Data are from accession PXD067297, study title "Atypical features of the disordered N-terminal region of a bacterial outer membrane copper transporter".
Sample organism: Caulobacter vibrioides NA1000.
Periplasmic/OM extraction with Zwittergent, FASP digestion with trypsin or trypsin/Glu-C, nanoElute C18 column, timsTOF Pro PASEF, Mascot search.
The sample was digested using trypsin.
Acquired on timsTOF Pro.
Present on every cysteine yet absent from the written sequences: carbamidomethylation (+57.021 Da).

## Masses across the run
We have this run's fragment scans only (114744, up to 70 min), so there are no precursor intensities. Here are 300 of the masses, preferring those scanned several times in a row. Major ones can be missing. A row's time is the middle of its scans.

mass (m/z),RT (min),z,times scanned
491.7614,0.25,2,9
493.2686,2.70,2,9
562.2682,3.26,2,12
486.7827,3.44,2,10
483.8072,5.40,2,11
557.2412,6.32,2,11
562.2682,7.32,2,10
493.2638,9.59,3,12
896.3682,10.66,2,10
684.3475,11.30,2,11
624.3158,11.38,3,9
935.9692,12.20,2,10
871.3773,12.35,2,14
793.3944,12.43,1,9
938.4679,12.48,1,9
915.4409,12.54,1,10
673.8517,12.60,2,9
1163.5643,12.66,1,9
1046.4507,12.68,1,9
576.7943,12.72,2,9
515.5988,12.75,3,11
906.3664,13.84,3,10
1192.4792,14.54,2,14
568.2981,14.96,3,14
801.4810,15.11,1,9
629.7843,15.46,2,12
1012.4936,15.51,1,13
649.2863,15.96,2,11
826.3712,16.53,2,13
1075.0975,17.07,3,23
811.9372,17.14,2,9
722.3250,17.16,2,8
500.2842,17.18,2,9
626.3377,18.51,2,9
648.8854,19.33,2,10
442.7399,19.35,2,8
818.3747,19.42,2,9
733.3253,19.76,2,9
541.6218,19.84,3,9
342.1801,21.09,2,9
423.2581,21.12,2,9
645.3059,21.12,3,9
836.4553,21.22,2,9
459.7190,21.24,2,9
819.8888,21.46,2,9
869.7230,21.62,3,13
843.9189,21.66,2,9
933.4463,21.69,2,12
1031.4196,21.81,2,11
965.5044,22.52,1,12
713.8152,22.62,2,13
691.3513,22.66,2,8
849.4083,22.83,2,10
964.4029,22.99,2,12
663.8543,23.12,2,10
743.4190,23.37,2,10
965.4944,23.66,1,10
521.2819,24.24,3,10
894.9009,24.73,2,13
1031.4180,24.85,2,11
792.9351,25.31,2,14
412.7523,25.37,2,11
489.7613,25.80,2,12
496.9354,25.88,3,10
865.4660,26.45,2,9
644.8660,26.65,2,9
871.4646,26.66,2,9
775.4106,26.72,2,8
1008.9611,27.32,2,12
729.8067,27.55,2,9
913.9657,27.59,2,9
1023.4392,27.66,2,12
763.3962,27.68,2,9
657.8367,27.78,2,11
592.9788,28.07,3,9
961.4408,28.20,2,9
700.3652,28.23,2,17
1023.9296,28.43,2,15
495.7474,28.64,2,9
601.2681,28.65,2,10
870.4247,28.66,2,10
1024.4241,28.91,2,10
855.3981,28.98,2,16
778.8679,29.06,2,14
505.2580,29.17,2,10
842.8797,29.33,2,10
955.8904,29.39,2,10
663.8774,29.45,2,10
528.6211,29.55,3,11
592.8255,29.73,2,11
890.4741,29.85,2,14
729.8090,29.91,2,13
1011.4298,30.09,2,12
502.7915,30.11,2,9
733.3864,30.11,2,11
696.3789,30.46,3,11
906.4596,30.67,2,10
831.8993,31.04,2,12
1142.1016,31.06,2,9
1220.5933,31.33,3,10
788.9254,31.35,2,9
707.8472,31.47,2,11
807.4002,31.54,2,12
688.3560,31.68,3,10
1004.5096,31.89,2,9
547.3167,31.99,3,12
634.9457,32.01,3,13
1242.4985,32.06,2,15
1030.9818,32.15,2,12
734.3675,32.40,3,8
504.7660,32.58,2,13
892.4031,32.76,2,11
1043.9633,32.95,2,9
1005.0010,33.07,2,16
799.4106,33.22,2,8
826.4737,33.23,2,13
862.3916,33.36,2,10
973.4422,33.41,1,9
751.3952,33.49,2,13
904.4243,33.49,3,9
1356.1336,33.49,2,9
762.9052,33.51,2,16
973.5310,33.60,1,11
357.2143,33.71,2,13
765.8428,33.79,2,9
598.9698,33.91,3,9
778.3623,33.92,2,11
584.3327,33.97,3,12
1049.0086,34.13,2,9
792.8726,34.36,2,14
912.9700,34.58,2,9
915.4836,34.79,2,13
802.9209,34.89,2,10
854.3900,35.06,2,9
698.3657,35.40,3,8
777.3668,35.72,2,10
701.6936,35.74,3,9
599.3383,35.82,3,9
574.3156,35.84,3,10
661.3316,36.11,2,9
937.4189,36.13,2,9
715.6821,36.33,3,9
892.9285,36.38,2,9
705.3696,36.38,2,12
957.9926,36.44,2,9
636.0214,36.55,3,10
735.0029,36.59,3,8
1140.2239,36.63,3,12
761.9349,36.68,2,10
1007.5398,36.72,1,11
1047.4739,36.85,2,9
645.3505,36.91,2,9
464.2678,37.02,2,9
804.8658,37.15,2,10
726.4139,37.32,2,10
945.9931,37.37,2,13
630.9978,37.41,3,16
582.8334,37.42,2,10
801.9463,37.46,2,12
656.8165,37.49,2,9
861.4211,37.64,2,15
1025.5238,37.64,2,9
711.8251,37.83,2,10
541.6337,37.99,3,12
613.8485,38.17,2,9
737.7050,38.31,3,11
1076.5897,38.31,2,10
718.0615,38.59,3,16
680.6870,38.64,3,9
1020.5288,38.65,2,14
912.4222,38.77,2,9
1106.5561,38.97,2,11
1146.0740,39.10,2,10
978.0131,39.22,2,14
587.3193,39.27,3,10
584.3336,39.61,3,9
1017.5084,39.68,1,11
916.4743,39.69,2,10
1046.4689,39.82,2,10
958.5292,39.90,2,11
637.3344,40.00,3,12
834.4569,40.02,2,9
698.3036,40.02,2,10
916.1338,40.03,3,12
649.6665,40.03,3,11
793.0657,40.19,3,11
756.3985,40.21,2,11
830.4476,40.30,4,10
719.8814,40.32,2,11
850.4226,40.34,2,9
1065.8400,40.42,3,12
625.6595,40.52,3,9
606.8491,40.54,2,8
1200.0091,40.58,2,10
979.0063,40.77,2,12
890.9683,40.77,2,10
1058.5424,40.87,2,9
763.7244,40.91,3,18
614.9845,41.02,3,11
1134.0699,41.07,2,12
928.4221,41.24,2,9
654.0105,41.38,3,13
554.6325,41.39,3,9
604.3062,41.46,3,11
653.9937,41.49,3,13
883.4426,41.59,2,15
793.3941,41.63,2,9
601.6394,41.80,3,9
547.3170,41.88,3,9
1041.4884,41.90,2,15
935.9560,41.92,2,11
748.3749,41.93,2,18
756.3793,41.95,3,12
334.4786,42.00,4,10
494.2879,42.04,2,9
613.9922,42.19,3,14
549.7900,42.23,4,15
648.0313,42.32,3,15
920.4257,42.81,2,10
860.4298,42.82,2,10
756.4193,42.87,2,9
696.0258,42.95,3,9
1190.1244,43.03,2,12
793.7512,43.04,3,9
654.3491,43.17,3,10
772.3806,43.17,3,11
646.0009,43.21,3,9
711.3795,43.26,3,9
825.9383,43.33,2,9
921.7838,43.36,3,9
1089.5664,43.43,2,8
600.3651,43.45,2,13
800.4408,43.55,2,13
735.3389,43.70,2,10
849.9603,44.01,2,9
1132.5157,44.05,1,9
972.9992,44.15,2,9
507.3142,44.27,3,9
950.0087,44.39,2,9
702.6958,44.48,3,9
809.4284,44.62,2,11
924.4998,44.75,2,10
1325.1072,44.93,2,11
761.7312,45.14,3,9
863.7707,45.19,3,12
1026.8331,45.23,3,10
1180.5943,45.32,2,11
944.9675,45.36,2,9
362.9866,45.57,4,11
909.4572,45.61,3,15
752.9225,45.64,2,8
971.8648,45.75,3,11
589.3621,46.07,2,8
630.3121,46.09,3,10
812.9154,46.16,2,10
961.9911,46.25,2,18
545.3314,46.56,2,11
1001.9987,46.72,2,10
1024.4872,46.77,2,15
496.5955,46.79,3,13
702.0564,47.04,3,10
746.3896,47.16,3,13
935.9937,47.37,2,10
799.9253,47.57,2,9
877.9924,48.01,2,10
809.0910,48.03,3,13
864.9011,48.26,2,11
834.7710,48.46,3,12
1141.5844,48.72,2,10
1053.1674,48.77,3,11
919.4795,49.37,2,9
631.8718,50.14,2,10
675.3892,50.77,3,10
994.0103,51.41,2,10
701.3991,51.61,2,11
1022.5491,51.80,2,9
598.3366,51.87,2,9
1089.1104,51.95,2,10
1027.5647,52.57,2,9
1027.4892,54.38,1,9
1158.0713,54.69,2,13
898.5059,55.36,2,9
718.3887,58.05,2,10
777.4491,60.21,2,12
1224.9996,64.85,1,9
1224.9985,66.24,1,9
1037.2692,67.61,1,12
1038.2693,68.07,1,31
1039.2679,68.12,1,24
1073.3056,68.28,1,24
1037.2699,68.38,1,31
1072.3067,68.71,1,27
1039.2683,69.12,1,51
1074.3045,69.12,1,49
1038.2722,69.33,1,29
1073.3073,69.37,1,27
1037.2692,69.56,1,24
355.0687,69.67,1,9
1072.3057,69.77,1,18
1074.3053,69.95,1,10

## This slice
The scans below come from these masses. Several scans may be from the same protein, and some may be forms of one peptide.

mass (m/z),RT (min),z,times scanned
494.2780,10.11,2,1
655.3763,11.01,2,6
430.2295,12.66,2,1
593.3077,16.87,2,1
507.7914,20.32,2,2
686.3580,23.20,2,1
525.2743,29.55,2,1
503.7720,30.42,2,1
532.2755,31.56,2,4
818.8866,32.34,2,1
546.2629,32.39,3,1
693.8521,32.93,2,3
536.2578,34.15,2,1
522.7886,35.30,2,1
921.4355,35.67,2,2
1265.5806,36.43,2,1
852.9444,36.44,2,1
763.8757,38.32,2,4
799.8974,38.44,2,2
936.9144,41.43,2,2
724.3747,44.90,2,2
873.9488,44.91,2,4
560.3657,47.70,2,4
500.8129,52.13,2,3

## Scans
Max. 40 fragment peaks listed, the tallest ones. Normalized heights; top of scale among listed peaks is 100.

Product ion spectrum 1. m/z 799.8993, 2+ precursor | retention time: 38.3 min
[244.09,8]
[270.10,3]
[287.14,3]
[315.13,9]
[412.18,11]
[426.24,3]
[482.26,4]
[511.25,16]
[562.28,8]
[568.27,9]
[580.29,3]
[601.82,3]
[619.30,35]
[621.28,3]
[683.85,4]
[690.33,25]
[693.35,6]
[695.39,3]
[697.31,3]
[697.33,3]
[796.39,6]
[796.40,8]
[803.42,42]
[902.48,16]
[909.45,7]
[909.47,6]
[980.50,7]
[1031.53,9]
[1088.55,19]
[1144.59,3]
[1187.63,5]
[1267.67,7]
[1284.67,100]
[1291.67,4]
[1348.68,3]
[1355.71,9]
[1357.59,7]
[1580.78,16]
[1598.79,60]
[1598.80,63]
Possible sequences:
  GADAPVGEVLAGNLCR - near certain
Peak identities:
[244.09,8] b3
[270.10,3] ?
[287.14,3] ?
[315.13,9] b4
[412.18,11] b5
[426.24,3] ?
[482.26,4] internal PVGEV
[511.25,16] b6
[562.28,8] y4
[568.27,9] b7
[580.29,3] ?
[601.82,3] ?
[619.30,35] y5
[621.28,3] ?
[683.85,4] ?
[690.33,25] y6
[693.35,6] ?
[695.39,3] ?
[697.31,3] b8
[697.33,3] ?
[796.39,6] b9
[796.40,8] ?
[803.42,42] y7
[902.48,16] y8
[909.45,7] ?
[909.47,6] b10
[980.50,7] b11
[1031.53,9] y9
[1088.55,19] y10
[1144.59,3] ?
[1187.63,5] y11
[1267.67,7] ?
[1284.67,100] y12
[1291.67,4] ?
[1348.68,3] ?
[1355.71,9] y13
[1357.59,7] ?
[1580.78,16] ?
[1598.79,60] parent
[1598.80,63] ?

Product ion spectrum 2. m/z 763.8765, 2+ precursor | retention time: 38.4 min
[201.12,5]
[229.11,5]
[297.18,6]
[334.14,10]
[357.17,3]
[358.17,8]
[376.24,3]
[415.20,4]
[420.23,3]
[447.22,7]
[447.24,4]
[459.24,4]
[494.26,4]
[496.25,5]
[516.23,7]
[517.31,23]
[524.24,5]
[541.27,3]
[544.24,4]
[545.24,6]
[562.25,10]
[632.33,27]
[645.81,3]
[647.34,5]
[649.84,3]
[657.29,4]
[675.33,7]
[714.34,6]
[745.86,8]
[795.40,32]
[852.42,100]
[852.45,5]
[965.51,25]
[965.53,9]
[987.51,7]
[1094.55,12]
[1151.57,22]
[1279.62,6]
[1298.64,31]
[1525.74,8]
Possible sequences:
  EVFGELGYDAATVR - near certain
Peak identities:
[201.12,5] a2
[229.11,5] ?
[297.18,6] ?
[334.14,10] internal FGE
[357.17,3] ?
[358.17,8] b3-H2O
[376.24,3] ?
[415.20,4] b4-H2O
[420.23,3] ?
[447.22,7] ?
[447.24,4] ?
[459.24,4] ?
[494.26,4] ?
[496.25,5] ?
[516.23,7] ?
[517.31,23] y5
[524.24,5] ?
[541.27,3] ?
[544.24,4] b5-H2O
[545.24,6] ?
[562.25,10] b5
[632.33,27] y6
[645.81,3] ?
[647.34,5] a6
[649.84,3] ?
[657.29,4] ?
[675.33,7] b6
[714.34,6] b7-H2O
[745.86,8] ?
[795.40,32] y7
[852.42,100] y8
[852.45,5] ?
[965.51,25] y9
[965.53,9] ?
[987.51,7] ?
[1094.55,12] y10
[1151.57,22] y11
[1279.62,6] ?
[1298.64,31] y12
[1525.74,8] ?

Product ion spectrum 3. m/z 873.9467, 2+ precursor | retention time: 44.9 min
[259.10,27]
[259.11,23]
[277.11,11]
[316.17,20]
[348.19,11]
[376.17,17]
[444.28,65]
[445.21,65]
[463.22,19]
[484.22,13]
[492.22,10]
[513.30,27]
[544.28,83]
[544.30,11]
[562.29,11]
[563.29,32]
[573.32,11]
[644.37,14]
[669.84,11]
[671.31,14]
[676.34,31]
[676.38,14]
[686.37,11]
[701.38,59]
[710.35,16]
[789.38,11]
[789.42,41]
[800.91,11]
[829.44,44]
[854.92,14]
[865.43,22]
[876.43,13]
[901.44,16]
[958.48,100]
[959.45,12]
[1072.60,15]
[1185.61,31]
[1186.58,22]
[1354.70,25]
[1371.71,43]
Possible sequences:
  (+42.01)-SFVSVNIEQGAETPVK - near certain
Peak identities:
[259.10,27] ?
[259.11,23] b2-H2O
[277.11,11] b2
[316.17,20] ?
[348.19,11] a3
[376.17,17] ?
[444.28,65] y4
[445.21,65] b4-H2O
[463.22,19] b4
[484.22,13] ?
[492.22,10] ?
[513.30,27] ?
[544.28,83] b5-H2O
[544.30,11] ?
[562.29,11] b5
[563.29,32] ?
[573.32,11] y5
[644.37,14] y6
[669.84,11] ?
[671.31,14] ?
[676.34,31] b6
[676.38,14] ?
[686.37,11] y13(2+)
[701.38,59] y7
[710.35,16] ?
[789.38,11] ?
[789.42,41] b7
[800.91,11] y15-NH3(2+)
[829.44,44] y8
[854.92,14] ?
[865.43,22] parent-NH3(2+)
[876.43,13] ?
[901.44,16] b8-NH3
[958.48,100] y9
[959.45,12] ?
[1072.60,15] ?
[1185.61,31] y11
[1186.58,22] ?
[1354.70,25] y13-NH3
[1371.71,43] y13

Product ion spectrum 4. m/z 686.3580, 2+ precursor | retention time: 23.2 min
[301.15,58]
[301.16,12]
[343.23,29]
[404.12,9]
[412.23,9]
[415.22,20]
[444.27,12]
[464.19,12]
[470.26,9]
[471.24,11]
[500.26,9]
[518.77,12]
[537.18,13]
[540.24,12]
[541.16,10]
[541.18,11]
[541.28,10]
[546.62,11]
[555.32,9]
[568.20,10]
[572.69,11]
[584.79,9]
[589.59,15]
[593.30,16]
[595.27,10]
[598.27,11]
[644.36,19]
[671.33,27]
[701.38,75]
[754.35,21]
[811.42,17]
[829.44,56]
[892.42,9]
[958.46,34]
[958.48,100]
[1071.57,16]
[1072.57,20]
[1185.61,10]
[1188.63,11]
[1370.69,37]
Against scan 3, the neutral mass is about 375.18 Da lighter. Recurring here: scan 3's y4, y6, y7, y8, y9 and y11.
Possible sequences:
  SVNIEQGAETPVK - near certain
Peak identities:
[301.15,58] b3
[301.16,12] ?
[343.23,29] y3
[404.12,9] ?
[412.23,9] ?
[415.22,20] y8(2+)
[444.27,12] y4
[464.19,12] ?
[470.26,9] ?
[471.24,11] ?
[500.26,9] ?
[518.77,12] ?
[537.18,13] ?
[540.24,12] ?
[541.16,10] ?
[541.18,11] ?
[541.28,10] ?
[546.62,11] ?
[555.32,9] y5-H2O
[568.20,10] ?
[572.69,11] ?
[584.79,9] y11-NH3(2+)
[589.59,15] ?
[593.30,16] ?
[595.27,10] ?
[598.27,11] ?
[644.36,19] y6
[671.33,27] b6
[701.38,75] y7
[754.35,21] ?
[811.42,17] y8-H2O
[829.44,56] y8
[892.42,9] ?
[958.46,34] ?
[958.48,100] y9
[1071.57,16] y10
[1072.57,20] y10+i
[1185.61,10] y11
[1188.63,11] ?
[1370.69,37] ?

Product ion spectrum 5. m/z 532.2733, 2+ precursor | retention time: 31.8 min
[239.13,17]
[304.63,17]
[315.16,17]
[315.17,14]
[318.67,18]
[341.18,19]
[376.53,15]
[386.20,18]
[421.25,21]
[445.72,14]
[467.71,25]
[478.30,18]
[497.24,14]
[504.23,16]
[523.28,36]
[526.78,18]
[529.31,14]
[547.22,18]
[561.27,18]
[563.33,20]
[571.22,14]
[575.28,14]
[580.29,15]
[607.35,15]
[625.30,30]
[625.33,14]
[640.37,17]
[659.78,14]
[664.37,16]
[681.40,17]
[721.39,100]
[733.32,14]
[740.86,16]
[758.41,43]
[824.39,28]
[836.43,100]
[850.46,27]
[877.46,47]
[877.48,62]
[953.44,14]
Possible sequences:
  DAGVNEFLAK - near certain
Peak identities:
[239.13,17] ?
[304.63,17] ?
[315.16,17] ?
[315.17,14] ?
[318.67,18] ?
[341.18,19] ?
[376.53,15] ?
[386.20,18] ?
[421.25,21] ?
[445.72,14] ?
[467.71,25] ?
[478.30,18] y4
[497.24,14] ?
[504.23,16] ?
[523.28,36] parent-H2O(2+)
[526.78,18] ?
[529.31,14] ?
[547.22,18] ?
[561.27,18] ?
[563.33,20] ?
[571.22,14] ?
[575.28,14] ?
[580.29,15] ?
[607.35,15] y5
[625.30,30] ?
[625.33,14] ?
[640.37,17] ?
[659.78,14] ?
[664.37,16] ?
[681.40,17] ?
[721.39,100] y6
[733.32,14] b7
[740.86,16] ?
[758.41,43] ?
[824.39,28] ?
[836.43,100] ?
[850.46,27] ?
[877.46,47] ?
[877.48,62] y8
[953.44,14] ?

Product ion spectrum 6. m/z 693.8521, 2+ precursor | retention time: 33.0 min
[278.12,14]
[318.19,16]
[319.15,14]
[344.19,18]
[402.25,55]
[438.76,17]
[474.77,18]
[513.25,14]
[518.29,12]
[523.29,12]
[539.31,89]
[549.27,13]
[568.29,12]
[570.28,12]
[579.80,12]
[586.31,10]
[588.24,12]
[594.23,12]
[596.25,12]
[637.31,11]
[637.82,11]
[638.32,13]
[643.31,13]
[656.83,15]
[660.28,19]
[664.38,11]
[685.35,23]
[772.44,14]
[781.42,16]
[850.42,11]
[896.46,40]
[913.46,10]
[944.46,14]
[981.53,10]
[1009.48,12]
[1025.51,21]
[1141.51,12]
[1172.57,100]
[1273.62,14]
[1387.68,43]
Possible sequences:
  LTFEDEIHGVAR - near certain
Peak identities:
[278.12,14] ?
[318.19,16] y6-NH3(2+)
[319.15,14] ?
[344.19,18] b3-H2O
[402.25,55] y4
[438.76,17] ?
[474.77,18] ?
[513.25,14] y9(2+)
[518.29,12] ?
[523.29,12] ?
[539.31,89] y5
[549.27,13] ?
[568.29,12] ?
[570.28,12] ?
[579.80,12] ?
[586.31,10] ?
[588.24,12] ?
[594.23,12] ?
[596.25,12] ?
[637.31,11] y11(2+)
[637.82,11] ?
[638.32,13] ?
[643.31,13] ?
[656.83,15] ?
[660.28,19] ?
[664.38,11] ?
[685.35,23] parent-NH3(2+)
[772.44,14] ?
[781.42,16] y7
[850.42,11] ?
[896.46,40] y8
[913.46,10] ?
[944.46,14] ?
[981.53,10] ?
[1009.48,12] ?
[1025.51,21] y9
[1141.51,12] ?
[1172.57,100] y10
[1273.62,14] y11
[1387.68,43] ?

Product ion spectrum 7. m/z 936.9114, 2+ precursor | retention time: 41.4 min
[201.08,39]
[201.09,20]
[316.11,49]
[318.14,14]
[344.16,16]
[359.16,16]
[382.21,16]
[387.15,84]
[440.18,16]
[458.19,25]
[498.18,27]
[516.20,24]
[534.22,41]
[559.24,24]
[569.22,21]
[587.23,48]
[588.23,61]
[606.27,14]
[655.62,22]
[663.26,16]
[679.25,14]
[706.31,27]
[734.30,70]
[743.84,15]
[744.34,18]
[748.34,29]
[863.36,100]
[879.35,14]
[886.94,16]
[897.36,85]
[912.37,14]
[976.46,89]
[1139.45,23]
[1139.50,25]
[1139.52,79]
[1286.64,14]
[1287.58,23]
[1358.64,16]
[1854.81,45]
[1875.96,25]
Possible sequences:
  AEDAEAFYLDDLDTER - near certain
Peak identities:
[201.08,39] ?
[201.09,20] b2
[316.11,49] b3
[318.14,14] ?
[344.16,16] ?
[359.16,16] a4
[382.21,16] ?
[387.15,84] b4
[440.18,16] ?
[458.19,25] ?
[498.18,27] b5-H2O
[516.20,24] b5
[534.22,41] ?
[559.24,24] a6
[569.22,21] b6-H2O
[587.23,48] b6
[588.23,61] ?
[606.27,14] ?
[655.62,22] ?
[663.26,16] ?
[679.25,14] ?
[706.31,27] a7
[734.30,70] b7
[743.84,15] y12(2+)
[744.34,18] ?
[748.34,29] y6
[863.36,100] y7
[879.35,14] b8-H2O
[886.94,16] ?
[897.36,85] b8
[912.37,14] ?
[976.46,89] y8
[1139.45,23] ?
[1139.50,25] ?
[1139.52,79] y9
[1286.64,14] ?
[1287.58,23] ?
[1358.64,16] ?
[1854.81,45] ?
[1875.96,25] ?

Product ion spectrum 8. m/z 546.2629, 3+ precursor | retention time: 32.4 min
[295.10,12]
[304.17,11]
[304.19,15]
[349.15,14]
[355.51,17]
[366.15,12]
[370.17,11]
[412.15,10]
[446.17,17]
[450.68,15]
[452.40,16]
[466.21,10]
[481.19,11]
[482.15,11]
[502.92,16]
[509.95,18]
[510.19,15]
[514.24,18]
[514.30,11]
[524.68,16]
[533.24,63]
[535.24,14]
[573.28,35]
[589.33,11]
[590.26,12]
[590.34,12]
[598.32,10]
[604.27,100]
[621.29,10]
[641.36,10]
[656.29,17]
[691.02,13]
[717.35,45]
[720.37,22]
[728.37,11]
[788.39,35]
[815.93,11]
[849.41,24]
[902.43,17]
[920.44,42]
Possible sequences:
  SKEEVFEALADDGAR - very likely
Peak identities:
[295.10,12] ?
[304.17,11] ?
[304.19,15] ?
[349.15,14] ?
[355.51,17] ?
[366.15,12] ?
[370.17,11] ?
[412.15,10] ?
[446.17,17] ?
[450.68,15] ?
[452.40,16] ?
[466.21,10] ?
[481.19,11] ?
[482.15,11] ?
[502.92,16] ?
[509.95,18] ?
[510.19,15] ?
[514.24,18] ?
[514.30,11] ?
[524.68,16] ?
[533.24,63] y5
[535.24,14] ?
[573.28,35] b5
[589.33,11] ?
[590.26,12] ?
[590.34,12] ?
[598.32,10] ?
[604.27,100] y6
[621.29,10] ?
[641.36,10] ?
[656.29,17] ?
[691.02,13] ?
[717.35,45] y7
[720.37,22] b6
[728.37,11] ?
[788.39,35] y8
[815.93,11] ?
[849.41,24] b7
[902.43,17] b8-H2O
[920.44,42] b8

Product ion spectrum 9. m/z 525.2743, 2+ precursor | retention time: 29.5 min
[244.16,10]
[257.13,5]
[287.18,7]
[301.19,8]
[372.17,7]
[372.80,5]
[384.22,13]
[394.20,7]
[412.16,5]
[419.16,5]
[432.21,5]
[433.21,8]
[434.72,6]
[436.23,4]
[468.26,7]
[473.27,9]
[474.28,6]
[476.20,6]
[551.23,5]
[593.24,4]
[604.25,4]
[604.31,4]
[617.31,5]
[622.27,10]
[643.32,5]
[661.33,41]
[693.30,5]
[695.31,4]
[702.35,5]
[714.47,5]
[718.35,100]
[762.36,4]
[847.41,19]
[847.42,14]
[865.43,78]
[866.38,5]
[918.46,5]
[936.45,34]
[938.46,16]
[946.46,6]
Possible sequences:
  IAFGGMAGTPK - near certain
Peak identities:
[244.16,10] y2
[257.13,5] ?
[287.18,7] ?
[301.19,8] ?
[372.17,7] ?
[372.80,5] ?
[384.22,13] y4-H2O
[394.20,7] ?
[412.16,5] ?
[419.16,5] ?
[432.21,5] ?
[433.21,8] y9(2+)
[434.72,6] ?
[436.23,4] ?
[468.26,7] ?
[473.27,9] y5
[474.28,6] ?
[476.20,6] ?
[551.23,5] ?
[593.24,4] ?
[604.25,4] ?
[604.31,4] y6
[617.31,5] ?
[622.27,10] ?
[643.32,5] y7-H2O
[661.33,41] y7
[693.30,5] ?
[695.31,4] ?
[702.35,5] ?
[714.47,5] ?
[718.35,100] y8
[762.36,4] ?
[847.41,19] y9-H2O
[847.42,14] ?
[865.43,78] y9
[866.38,5] ?
[918.46,5] ?
[936.45,34] y10
[938.46,16] ?
[946.46,6] ?

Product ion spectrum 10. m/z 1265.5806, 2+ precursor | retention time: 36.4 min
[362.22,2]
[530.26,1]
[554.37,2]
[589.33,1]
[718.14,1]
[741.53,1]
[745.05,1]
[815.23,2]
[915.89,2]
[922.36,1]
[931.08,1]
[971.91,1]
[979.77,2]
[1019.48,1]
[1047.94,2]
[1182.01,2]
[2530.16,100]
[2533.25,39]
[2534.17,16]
Possible sequences: unidentified

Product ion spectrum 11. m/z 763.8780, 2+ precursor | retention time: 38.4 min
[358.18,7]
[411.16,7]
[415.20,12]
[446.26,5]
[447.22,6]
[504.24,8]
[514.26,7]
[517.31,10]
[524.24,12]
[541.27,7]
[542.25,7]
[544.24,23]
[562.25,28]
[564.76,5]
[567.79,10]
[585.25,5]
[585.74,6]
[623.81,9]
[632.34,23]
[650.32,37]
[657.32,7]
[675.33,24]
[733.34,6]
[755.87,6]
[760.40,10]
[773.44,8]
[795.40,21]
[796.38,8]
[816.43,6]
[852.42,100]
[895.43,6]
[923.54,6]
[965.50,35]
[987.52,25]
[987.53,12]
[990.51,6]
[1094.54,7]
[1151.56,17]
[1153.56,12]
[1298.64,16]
Same precursor as scan 2 and at about the same time. Recurring here: that scan's y5, y6, y7, y8, y9, y10, y11 and y12.
Possible sequences:
  EVFGELGYDAATVR - near certain
Peak identities:
[358.18,7] b3-H2O
[411.16,7] ?
[415.20,12] b4-H2O
[446.26,5] ?
[447.22,6] internal FGEL
[504.24,8] ?
[514.26,7] ?
[517.31,10] y5
[524.24,12] ?
[541.27,7] ?
[542.25,7] ?
[544.24,23] b5-H2O
[562.25,28] b5
[564.76,5] ?
[567.79,10] ?
[585.25,5] ?
[585.74,6] ?
[623.81,9] ?
[632.34,23] y6
[650.32,37] ?
[657.32,7] b6-H2O
[675.33,24] b6
[733.34,6] ?
[755.87,6] ?
[760.40,10] ?
[773.44,8] ?
[795.40,21] y7
[796.38,8] ?
[816.43,6] ?
[852.42,100] y8
[895.43,6] b8
[923.54,6] ?
[965.50,35] y9
[987.52,25] ?
[987.53,12] ?
[990.51,6] ?
[1094.54,7] y10
[1151.56,17] y11
[1153.56,12] ?
[1298.64,16] y12

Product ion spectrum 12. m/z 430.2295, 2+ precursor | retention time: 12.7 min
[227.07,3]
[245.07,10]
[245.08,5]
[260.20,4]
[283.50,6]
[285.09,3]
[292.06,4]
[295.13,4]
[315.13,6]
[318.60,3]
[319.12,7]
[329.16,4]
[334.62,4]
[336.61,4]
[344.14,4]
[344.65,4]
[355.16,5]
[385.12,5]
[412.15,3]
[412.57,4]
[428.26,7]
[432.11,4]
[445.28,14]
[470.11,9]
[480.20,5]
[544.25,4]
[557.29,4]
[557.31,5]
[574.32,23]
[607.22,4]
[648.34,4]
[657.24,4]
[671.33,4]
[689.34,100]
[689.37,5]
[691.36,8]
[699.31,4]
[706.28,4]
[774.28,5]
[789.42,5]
Possible sequences:
  AVDEGQLK - near certain
Peak identities:
[227.07,3] ?
[245.07,10] ?
[245.08,5] ?
[260.20,4] y2
[283.50,6] ?
[285.09,3] ?
[292.06,4] ?
[295.13,4] ?
[315.13,6] ?
[318.60,3] ?
[319.12,7] ?
[329.16,4] ?
[334.62,4] ?
[336.61,4] ?
[344.14,4] ?
[344.65,4] ?
[355.16,5] ?
[385.12,5] ?
[412.15,3] ?
[412.57,4] ?
[428.26,7] ?
[432.11,4] ?
[445.28,14] y4
[470.11,9] ?
[480.20,5] ?
[544.25,4] ?
[557.29,4] y5-NH3
[557.31,5] ?
[574.32,23] y5
[607.22,4] ?
[648.34,4] ?
[657.24,4] ?
[671.33,4] y6-H2O
[689.34,100] y6
[689.37,5] ?
[691.36,8] ?
[699.31,4] ?
[706.28,4] ?
[774.28,5] ?
[789.42,5] ?

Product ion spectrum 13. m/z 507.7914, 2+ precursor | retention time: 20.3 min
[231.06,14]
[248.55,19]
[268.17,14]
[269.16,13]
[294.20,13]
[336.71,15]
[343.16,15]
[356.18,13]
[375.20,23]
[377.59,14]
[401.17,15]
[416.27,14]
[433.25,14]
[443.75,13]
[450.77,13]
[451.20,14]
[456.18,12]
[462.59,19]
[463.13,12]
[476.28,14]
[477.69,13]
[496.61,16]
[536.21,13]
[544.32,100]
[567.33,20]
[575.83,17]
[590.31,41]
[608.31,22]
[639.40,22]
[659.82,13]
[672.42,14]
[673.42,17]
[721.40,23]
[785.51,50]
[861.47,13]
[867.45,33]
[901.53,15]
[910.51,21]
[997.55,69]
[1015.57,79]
Possible sequences:
  NDLKHIFK - near certain
Peak identities:
[231.06,14] ?
[248.55,19] ?
[268.17,14] ?
[269.16,13] ?
[294.20,13] ?
[336.71,15] y5(2+)
[343.16,15] b3
[356.18,13] ?
[375.20,23] ?
[377.59,14] ?
[401.17,15] ?
[416.27,14] ?
[433.25,14] ?
[443.75,13] ?
[450.77,13] y7(2+)
[451.20,14] ?
[456.18,12] ?
[462.59,19] ?
[463.13,12] ?
[476.28,14] ?
[477.69,13] ?
[496.61,16] ?
[536.21,13] ?
[544.32,100] y4
[567.33,20] ?
[575.83,17] ?
[590.31,41] b5-H2O
[608.31,22] b5
[639.40,22] ?
[659.82,13] ?
[672.42,14] y5
[673.42,17] ?
[721.40,23] b6
[785.51,50] y6
[861.47,13] ?
[867.45,33] ?
[901.53,15] ?
[910.51,21] ?
[997.55,69] ?
[1015.57,79] ?

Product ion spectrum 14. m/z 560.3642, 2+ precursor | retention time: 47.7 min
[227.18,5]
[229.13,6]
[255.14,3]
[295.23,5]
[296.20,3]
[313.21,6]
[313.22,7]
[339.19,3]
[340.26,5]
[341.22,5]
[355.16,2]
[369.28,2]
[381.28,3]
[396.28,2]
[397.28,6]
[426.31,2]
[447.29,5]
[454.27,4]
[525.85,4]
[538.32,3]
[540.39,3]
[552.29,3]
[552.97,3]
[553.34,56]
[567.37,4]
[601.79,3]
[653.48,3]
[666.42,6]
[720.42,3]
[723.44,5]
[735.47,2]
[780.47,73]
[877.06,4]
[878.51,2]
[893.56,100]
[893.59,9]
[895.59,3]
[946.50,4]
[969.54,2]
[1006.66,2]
Possible sequences:
  LILGGLPALPR - near certain
Peak identities:
[227.18,5] b2
[229.13,6] ?
[255.14,3] y2-NH3
[295.23,5] ?
[296.20,3] ?
[313.21,6] ?
[313.22,7] ?
[339.19,3] ?
[340.26,5] b3
[341.22,5] internal ILGG
[355.16,2] ?
[369.28,2] ?
[381.28,3] ?
[396.28,2] ?
[397.28,6] b4
[426.31,2] ?
[447.29,5] y9(2+)
[454.27,4] ?
[525.85,4] ?
[538.32,3] ?
[540.39,3] ?
[552.29,3] ?
[552.97,3] ?
[553.34,56] y5
[567.37,4] ?
[601.79,3] ?
[653.48,3] ?
[666.42,6] y6
[720.42,3] ?
[723.44,5] y7
[735.47,2] b8
[780.47,73] y8
[877.06,4] ?
[878.51,2] ?
[893.56,100] y9
[893.59,9] ?
[895.59,3] ?
[946.50,4] ?
[969.54,2] ?
[1006.66,2] y10

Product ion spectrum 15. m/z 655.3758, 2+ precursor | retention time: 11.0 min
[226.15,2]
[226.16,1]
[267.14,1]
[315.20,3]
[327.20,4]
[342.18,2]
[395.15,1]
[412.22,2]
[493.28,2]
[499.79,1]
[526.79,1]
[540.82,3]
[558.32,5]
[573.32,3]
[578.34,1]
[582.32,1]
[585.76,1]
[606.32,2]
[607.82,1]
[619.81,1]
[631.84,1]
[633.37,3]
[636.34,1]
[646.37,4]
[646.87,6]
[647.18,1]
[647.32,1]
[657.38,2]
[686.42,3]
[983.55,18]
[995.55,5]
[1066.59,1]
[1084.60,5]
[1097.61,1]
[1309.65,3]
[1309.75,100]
Possible sequences: no reliable match

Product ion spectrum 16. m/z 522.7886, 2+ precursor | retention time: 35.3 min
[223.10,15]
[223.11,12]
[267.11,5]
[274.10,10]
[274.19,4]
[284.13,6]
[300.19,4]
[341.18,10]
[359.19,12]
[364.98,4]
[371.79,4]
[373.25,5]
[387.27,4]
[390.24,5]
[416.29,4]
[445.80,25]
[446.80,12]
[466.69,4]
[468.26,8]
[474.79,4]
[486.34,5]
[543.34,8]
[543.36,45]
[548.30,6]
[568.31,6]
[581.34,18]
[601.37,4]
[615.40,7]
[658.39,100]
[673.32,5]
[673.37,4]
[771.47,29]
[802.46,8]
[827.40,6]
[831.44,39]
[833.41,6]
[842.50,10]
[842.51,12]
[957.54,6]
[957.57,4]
Possible sequences:
  SDALDGLVVR - near certain
Peak identities:
[223.10,15] ?
[223.11,12] ?
[267.11,5] ?
[274.10,10] b3
[274.19,4] y2
[284.13,6] ?
[300.19,4] ?
[341.18,10] ?
[359.19,12] ?
[364.98,4] ?
[371.79,4] ?
[373.25,5] y3
[387.27,4] ?
[390.24,5] ?
[416.29,4] ?
[445.80,25] ?
[446.80,12] ?
[466.69,4] ?
[468.26,8] ?
[474.79,4] ?
[486.34,5] y4
[543.34,8] ?
[543.36,45] y5
[548.30,6] ?
[568.31,6] ?
[581.34,18] ?
[601.37,4] ?
[615.40,7] ?
[658.39,100] y6
[673.32,5] ?
[673.37,4] ?
[771.47,29] y7
[802.46,8] ?
[827.40,6] ?
[831.44,39] ?
[833.41,6] ?
[842.50,10] ?
[842.51,12] y8
[957.54,6] y9
[957.57,4] ?

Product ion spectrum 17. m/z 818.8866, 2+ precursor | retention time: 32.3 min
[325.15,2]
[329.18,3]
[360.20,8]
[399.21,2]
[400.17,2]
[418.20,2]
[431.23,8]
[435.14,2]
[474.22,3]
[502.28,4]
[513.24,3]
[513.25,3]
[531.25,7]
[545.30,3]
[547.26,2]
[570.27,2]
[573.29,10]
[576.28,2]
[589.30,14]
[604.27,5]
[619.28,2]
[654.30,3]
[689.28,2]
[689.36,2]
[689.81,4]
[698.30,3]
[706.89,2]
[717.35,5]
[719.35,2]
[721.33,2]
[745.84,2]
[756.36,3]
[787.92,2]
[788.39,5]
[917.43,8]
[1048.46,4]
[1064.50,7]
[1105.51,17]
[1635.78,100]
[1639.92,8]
Same neutral mass as scan 8, at another charge and at about the same time. Shared peaks include that scan's b5, y6, y7 and y8.
Possible sequences:
  SKEEVFEALADDGAR - very likely
Peak identities:
[325.15,2] ?
[329.18,3] ?
[360.20,8] ?
[399.21,2] ?
[400.17,2] ?
[418.20,2] y4
[431.23,8] ?
[435.14,2] ?
[474.22,3] b4
[502.28,4] ?
[513.24,3] ?
[513.25,3] ?
[531.25,7] ?
[545.30,3] ?
[547.26,2] ?
[570.27,2] ?
[573.29,10] b5
[576.28,2] ?
[589.30,14] ?
[604.27,5] y6
[619.28,2] ?
[654.30,3] ?
[689.28,2] ?
[689.36,2] ?
[689.81,4] ?
[698.30,3] ?
[706.89,2] ?
[717.35,5] y7
[719.35,2] ?
[721.33,2] ?
[745.84,2] ?
[756.36,3] ?
[787.92,2] ?
[788.39,5] y8
[917.43,8] y9
[1048.46,4] ?
[1064.50,7] y10
[1105.51,17] ?
[1635.78,100] ?
[1639.92,8] ?
Likely co-fragmented peptide: GALSAMGMDNVSAAGAGR/2 at m/z 818.38, with y4 360.20, y5 431.23, y7 589.30, y12 1105.51

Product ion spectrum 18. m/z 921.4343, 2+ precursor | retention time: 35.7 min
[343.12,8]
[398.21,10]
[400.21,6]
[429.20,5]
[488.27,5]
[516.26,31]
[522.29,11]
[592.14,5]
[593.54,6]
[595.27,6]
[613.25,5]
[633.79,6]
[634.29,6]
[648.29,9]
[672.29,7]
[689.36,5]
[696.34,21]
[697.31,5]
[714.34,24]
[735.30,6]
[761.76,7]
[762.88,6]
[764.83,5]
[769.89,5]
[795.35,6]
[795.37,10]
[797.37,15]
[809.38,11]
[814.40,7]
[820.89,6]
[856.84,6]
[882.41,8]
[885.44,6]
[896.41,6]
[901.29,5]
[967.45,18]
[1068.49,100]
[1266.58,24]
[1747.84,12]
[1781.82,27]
Possible sequences: no confident match

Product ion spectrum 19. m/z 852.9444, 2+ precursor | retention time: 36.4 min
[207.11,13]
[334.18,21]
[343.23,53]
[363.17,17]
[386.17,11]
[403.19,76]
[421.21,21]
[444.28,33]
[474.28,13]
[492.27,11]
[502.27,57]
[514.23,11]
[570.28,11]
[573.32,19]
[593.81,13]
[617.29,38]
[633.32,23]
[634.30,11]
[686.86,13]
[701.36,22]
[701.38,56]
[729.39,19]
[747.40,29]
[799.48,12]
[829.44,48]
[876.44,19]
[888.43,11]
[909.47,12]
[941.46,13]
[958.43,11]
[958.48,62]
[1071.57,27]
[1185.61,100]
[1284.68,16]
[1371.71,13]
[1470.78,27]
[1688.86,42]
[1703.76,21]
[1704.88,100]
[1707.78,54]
Compared with scan 3, the neutral mass is about 42.00 Da lighter. The peaks in common include scan 3's y4, y5, y7, y8, y9, y11 and y13. Shifted by that mass: scan 3's b4 to 421.21, b7 to 747.40.
Possible sequences:
  SFVSVNIEQGAETPVK - near certain
Peak identities:
[207.11,13] a2
[334.18,21] b3
[343.23,53] y3
[363.17,17] ?
[386.17,11] ?
[403.19,76] b4-H2O
[421.21,21] b4
[444.28,33] y4
[474.28,13] ?
[492.27,11] ?
[502.27,57] b5-H2O
[514.23,11] ?
[570.28,11] ?
[573.32,19] y5
[593.81,13] ?
[617.29,38] b6-NH3
[633.32,23] ?
[634.30,11] ?
[686.86,13] ?
[701.36,22] ?
[701.38,56] y7
[729.39,19] b7-H2O
[747.40,29] b7
[799.48,12] ?
[829.44,48] y8
[876.44,19] b8
[888.43,11] ?
[909.47,12] ?
[941.46,13] y9-NH3
[958.43,11] ?
[958.48,62] y9
[1071.57,27] y10
[1185.61,100] y11
[1284.68,16] y12
[1371.71,13] y13
[1470.78,27] y14
[1688.86,42] ?
[1703.76,21] ?
[1704.88,100] parent
[1707.78,54] ?

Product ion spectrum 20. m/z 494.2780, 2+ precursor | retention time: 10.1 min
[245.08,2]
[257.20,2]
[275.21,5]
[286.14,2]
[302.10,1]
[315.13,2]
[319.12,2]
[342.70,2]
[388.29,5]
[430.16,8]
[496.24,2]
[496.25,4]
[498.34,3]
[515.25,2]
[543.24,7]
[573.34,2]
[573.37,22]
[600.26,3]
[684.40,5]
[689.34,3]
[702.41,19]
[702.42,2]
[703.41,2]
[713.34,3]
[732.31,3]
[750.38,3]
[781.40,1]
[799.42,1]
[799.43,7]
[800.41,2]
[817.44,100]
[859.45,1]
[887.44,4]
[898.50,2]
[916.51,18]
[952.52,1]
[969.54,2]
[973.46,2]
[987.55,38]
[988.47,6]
Against scan 12, the neutral mass is about 128.10 Da heavier. Shifted by that mass: scan 12's y2 to 388.29 (y3 here), y4 to 573.37 (y5 here), y5 to 702.42 (y6 here), y6 to 817.44 (y7 here).
Possible sequences:
  AVDEGQLKK - near certain
Peak identities:
[245.08,2] internal DE
[257.20,2] y2-H2O
[275.21,5] y2
[286.14,2] b3
[302.10,1] internal DEG
[315.13,2] internal EGQ
[319.12,2] ?
[342.70,2] y6-H2O(2+)
[388.29,5] y3
[430.16,8] internal DEGQ
[496.24,2] ?
[496.25,4] ?
[498.34,3] ?
[515.25,2] ?
[543.24,7] ?
[573.34,2] ?
[573.37,22] y5
[600.26,3] b6
[684.40,5] y6-H2O
[689.34,3] ?
[702.41,19] ?
[702.42,2] y6
[703.41,2] ?
[713.34,3] b7
[732.31,3] ?
[750.38,3] ?
[781.40,1] ?
[799.42,1] ?
[799.43,7] y7-H2O
[800.41,2] y7-NH3
[817.44,100] y7
[859.45,1] ?
[887.44,4] ?
[898.50,2] y8-H2O
[916.51,18] y8
[952.52,1] ?
[969.54,2] ?
[973.46,2] ?
[987.55,38] parent
[988.47,6] ?

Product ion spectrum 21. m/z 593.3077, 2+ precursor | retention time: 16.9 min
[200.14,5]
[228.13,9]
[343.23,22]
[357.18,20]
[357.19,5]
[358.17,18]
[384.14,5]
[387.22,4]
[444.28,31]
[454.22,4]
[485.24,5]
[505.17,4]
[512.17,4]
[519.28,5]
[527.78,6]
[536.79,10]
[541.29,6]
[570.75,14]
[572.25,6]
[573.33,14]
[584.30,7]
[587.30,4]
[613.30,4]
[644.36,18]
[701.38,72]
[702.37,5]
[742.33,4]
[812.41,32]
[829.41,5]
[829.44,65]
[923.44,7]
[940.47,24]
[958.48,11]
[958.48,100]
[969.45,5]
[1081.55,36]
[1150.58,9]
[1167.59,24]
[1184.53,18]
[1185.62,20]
Against scan 4, the neutral mass is about 186.10 Da lighter. Recurring here: scan 4's y3, y4, y6, y7, y8 and y9. Shifted by that mass: that scan's b6 to 485.24 (b4 here).
Possible sequences:
  NIEQGAETPVK - near certain
Peak identities:
[200.14,5] a2
[228.13,9] b2
[343.23,22] y3
[357.18,20] b3
[357.19,5] ?
[358.17,18] ?
[384.14,5] ?
[387.22,4] ?
[444.28,31] y4
[454.22,4] ?
[485.24,5] b4
[505.17,4] ?
[512.17,4] ?
[519.28,5] ?
[527.78,6] y10-NH3(2+)
[536.79,10] ?
[541.29,6] ?
[570.75,14] ?
[572.25,6] ?
[573.33,14] y5
[584.30,7] parent-H2O(2+)
[587.30,4] ?
[613.30,4] b6
[644.36,18] y6
[701.38,72] y7
[702.37,5] ?
[742.33,4] b7
[812.41,32] y8-NH3
[829.41,5] ?
[829.44,65] y8
[923.44,7] ?
[940.47,24] y9-H2O
[958.48,11] ?
[958.48,100] y9
[969.45,5] ?
[1081.55,36] ?
[1150.58,9] ?
[1167.59,24] ?
[1184.53,18] ?
[1185.62,20] parent

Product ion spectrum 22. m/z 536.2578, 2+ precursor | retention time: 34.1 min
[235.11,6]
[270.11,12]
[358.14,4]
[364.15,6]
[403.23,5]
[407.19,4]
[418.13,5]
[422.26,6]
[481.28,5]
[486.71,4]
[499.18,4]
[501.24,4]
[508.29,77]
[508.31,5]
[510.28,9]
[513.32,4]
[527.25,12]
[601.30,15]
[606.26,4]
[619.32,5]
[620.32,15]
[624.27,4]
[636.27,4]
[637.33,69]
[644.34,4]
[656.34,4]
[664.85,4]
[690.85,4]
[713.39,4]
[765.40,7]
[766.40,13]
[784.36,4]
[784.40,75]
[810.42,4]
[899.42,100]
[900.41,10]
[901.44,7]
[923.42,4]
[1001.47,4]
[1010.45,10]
Possible sequences:
  ATDFESFVR - near certain
Peak identities:
[235.11,6] internal SF
[270.11,12] b3-H2O
[358.14,4] ?
[364.15,6] internal TDF
[403.23,5] ?
[407.19,4] ?
[418.13,5] ?
[422.26,6] ?
[481.28,5] ?
[486.71,4] ?
[499.18,4] ?
[501.24,4] ?
[508.29,77] y4
[508.31,5] ?
[510.28,9] ?
[513.32,4] ?
[527.25,12] parent-H2O(2+)
[601.30,15] ?
[606.26,4] ?
[619.32,5] y5-H2O
[620.32,15] ?
[624.27,4] ?
[636.27,4] ?
[637.33,69] y5
[644.34,4] ?
[656.34,4] ?
[664.85,4] ?
[690.85,4] ?
[713.39,4] ?
[765.40,7] ?
[766.40,13] y6-H2O
[784.36,4] ?
[784.40,75] y6
[810.42,4] ?
[899.42,100] y7
[900.41,10] ?
[901.44,7] ?
[923.42,4] ?
[1001.47,4] ?
[1010.45,10] ?

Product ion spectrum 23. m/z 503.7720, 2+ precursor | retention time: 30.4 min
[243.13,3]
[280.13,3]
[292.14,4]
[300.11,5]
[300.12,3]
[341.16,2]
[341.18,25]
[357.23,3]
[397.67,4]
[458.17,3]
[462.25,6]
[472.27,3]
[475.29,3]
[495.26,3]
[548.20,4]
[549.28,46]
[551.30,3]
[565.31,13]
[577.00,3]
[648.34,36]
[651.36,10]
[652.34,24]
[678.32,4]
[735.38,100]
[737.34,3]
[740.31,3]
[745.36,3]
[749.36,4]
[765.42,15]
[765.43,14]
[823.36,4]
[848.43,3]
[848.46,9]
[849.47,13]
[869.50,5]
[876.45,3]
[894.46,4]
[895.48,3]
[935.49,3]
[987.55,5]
Possible sequences:
  ASISVSWTR - near certain
Peak identities:
[243.13,3] ?
[280.13,3] ?
[292.14,4] ?
[300.11,5] ?
[300.12,3] ?
[341.16,2] ?
[341.18,25] b4-H2O
[357.23,3] ?
[397.67,4] ?
[458.17,3] ?
[462.25,6] y3
[472.27,3] ?
[475.29,3] ?
[495.26,3] parent-NH3(2+)
[548.20,4] ?
[549.28,46] y4
[551.30,3] ?
[565.31,13] ?
[577.00,3] ?
[648.34,36] y5
[651.36,10] ?
[652.34,24] ?
[678.32,4] ?
[735.38,100] y6
[737.34,3] ?
[740.31,3] ?
[745.36,3] ?
[749.36,4] ?
[765.42,15] ?
[765.43,14] ?
[823.36,4] ?
[848.43,3] ?
[848.46,9] y7
[849.47,13] ?
[869.50,5] ?
[876.45,3] ?
[894.46,4] ?
[895.48,3] ?
[935.49,3] y8
[987.55,5] ?
Likely co-fragmented peptide: IEISAYGVR/2 at m/z 504.28, with b2 243.13, y5 565.31, y6 652.34, y7 765.42, y8 894.46

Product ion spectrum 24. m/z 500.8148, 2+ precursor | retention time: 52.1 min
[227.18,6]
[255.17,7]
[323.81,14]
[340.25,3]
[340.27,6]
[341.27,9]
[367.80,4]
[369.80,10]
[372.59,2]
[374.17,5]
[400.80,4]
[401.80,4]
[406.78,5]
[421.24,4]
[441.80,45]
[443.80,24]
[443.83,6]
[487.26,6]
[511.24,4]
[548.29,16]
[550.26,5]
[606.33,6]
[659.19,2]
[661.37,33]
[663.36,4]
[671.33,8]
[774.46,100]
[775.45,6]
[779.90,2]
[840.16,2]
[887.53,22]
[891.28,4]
Possible sequences:
  ILLIEMLR - near certain
Peak identities:
[227.18,6] b2
[255.17,7] ?
[323.81,14] ?
[340.25,3] ?
[340.27,6] b3
[341.27,9] ?
[367.80,4] ?
[369.80,10] ?
[372.59,2] ?
[374.17,5] internal IEM
[400.80,4] ?
[401.80,4] ?
[406.78,5] ?
[421.24,4] ?
[441.80,45] ?
[443.80,24] ?
[443.83,6] ?
[487.26,6] internal LIEM
[511.24,4] ?
[548.29,16] y4
[550.26,5] ?
[606.33,6] ?
[659.19,2] ?
[661.37,33] y5
[663.36,4] ?
[671.33,8] ?
[774.46,100] y6
[775.45,6] ?
[779.90,2] ?
[840.16,2] ?
[887.53,22] y7
[891.28,4] ?

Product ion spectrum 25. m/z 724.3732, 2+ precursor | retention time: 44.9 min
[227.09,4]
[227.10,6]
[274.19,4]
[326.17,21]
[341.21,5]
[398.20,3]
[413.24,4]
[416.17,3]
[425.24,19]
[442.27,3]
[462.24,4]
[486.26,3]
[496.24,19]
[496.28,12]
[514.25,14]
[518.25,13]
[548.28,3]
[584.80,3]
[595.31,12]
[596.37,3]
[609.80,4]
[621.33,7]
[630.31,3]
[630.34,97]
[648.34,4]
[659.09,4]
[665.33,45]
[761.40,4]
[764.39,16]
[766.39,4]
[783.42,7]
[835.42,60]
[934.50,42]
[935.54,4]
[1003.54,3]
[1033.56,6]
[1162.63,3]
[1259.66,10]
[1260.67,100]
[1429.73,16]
Possible sequences:
  STPEVVAVFDEVR - near certain
Peak identities:
[227.09,4] ?
[227.10,6] internal PE
[274.19,4] y2
[326.17,21] internal PEV
[341.21,5] ?
[398.20,3] ?
[413.24,4] ?
[416.17,3] ?
[425.24,19] internal PEVV
[442.27,3] ?
[462.24,4] ?
[486.26,3] ?
[496.24,19] b5-H2O
[496.28,12] internal PEVVA
[514.25,14] b5
[518.25,13] y4
[548.28,3] ?
[584.80,3] ?
[595.31,12] b6-H2O
[596.37,3] ?
[609.80,4] ?
[621.33,7] y11-H2O(2+)
[630.31,3] ?
[630.34,97] y11(2+)
[648.34,4] ?
[659.09,4] ?
[665.33,45] y5
[761.40,4] ?
[764.39,16] y6
[766.39,4] ?
[783.42,7] b8
[835.42,60] y7
[934.50,42] y8
[935.54,4] ?
[1003.54,3] ?
[1033.56,6] y9
[1162.63,3] y10
[1259.66,10] y11
[1260.67,100] ?
[1429.73,16] ?

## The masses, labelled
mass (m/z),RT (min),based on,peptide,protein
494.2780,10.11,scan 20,AVDEGQLKK,TetR family transcriptional regulator (A0A0H3C4K4)
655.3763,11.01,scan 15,not assigned,-
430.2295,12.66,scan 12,AVDEGQLK,TetR family transcriptional regulator (A0A0H3C4K4)
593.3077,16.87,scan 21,NIEQGAETPVK,TetR family transcriptional regulator (A0A0H3C4K4)
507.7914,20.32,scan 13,NDLKHIFK,TetR family transcriptional regulator (A0A0H3C4K4)
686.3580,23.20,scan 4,SVNIEQGAETPVK,TetR family transcriptional regulator (A0A0H3C4K4)
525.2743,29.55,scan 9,IAFGGMAGTPK,Xanthine dehydrogenase small subunit (A0A0H3CB95)
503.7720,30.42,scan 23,ASISVSWTR,TetR family transcriptional regulator (A0A0H3C4K4)
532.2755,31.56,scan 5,DAGVNEFLAK,cleE
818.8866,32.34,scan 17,SKEEVFEALADDGAR,TetR-family transcriptional regulator (A0A0H3C7V1)
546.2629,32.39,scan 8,SKEEVFEALADDGAR,TetR-family transcriptional regulator (A0A0H3C7V1)
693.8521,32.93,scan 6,LTFEDEIHGVAR,Xanthine dehydrogenase small subunit (A0A0H3CB95)
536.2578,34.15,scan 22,ATDFESFVR,TetR-family transcriptional regulator (A0A0H3C7V1)
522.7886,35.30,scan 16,SDALDGLVVR,fdxB
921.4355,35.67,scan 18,not assigned,-
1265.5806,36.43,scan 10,not assigned,-
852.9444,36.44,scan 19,SFVSVNIEQGAETPVK,TetR family transcriptional regulator (A0A0H3C4K4)
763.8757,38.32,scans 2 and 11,EVFGELGYDAATVR,TetR-family transcriptional regulator (A0A0H3C7V1)
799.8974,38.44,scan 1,GADAPVGEVLAGNLCR,Xanthine dehydrogenase small subunit (A0A0H3CB95)
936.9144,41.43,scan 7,AEDAEAFYLDDLDTER,cleE
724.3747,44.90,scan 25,STPEVVAVFDEVR,TetR-family transcriptional regulator (A0A0H3C7V1)
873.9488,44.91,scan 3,(+42.01)-SFVSVNIEQGAETPVK,TetR family transcriptional regulator (A0A0H3C4K4)
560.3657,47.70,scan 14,LILGGLPALPR,TetR-family transcriptional regulator (A0A0H3C7V1)
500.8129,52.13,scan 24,ILLIEMLR,cleE

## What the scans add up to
- Scans 1, 6 and 9: 3 peptides of Xanthine dehydrogenase small subunit (CCNA_02702, A0A0H3CB95). These scans cover residues 133-148, 183-194 and 400-410 of its 482 residues.
- Scans 2, 8, 11, 14, 17, 22 and 25: 5 peptides of TetR-family transcriptional regulator (CCNA_00811, A0A0H3C7V1). These scans cover residues 36-49, 68-82, 95-103, 135-147 and 200-210 of its 211 residues.
- Scans 3, 4, 12, 13, 19, 20, 21 and 23: 7 peptides of TetR family transcriptional regulator (CCNA_00769, A0A0H3C4K4). These scans cover residues 2-17, 124-132, 142-149 and 158-166 of its 215 residues.
- Scans 5, 7 and 24: 3 peptides of Two-component receiver protein CleE (cleE, A0A0H3CCP9). These scans cover residues 19-26, 102-111 and 158-173 of its 180 residues.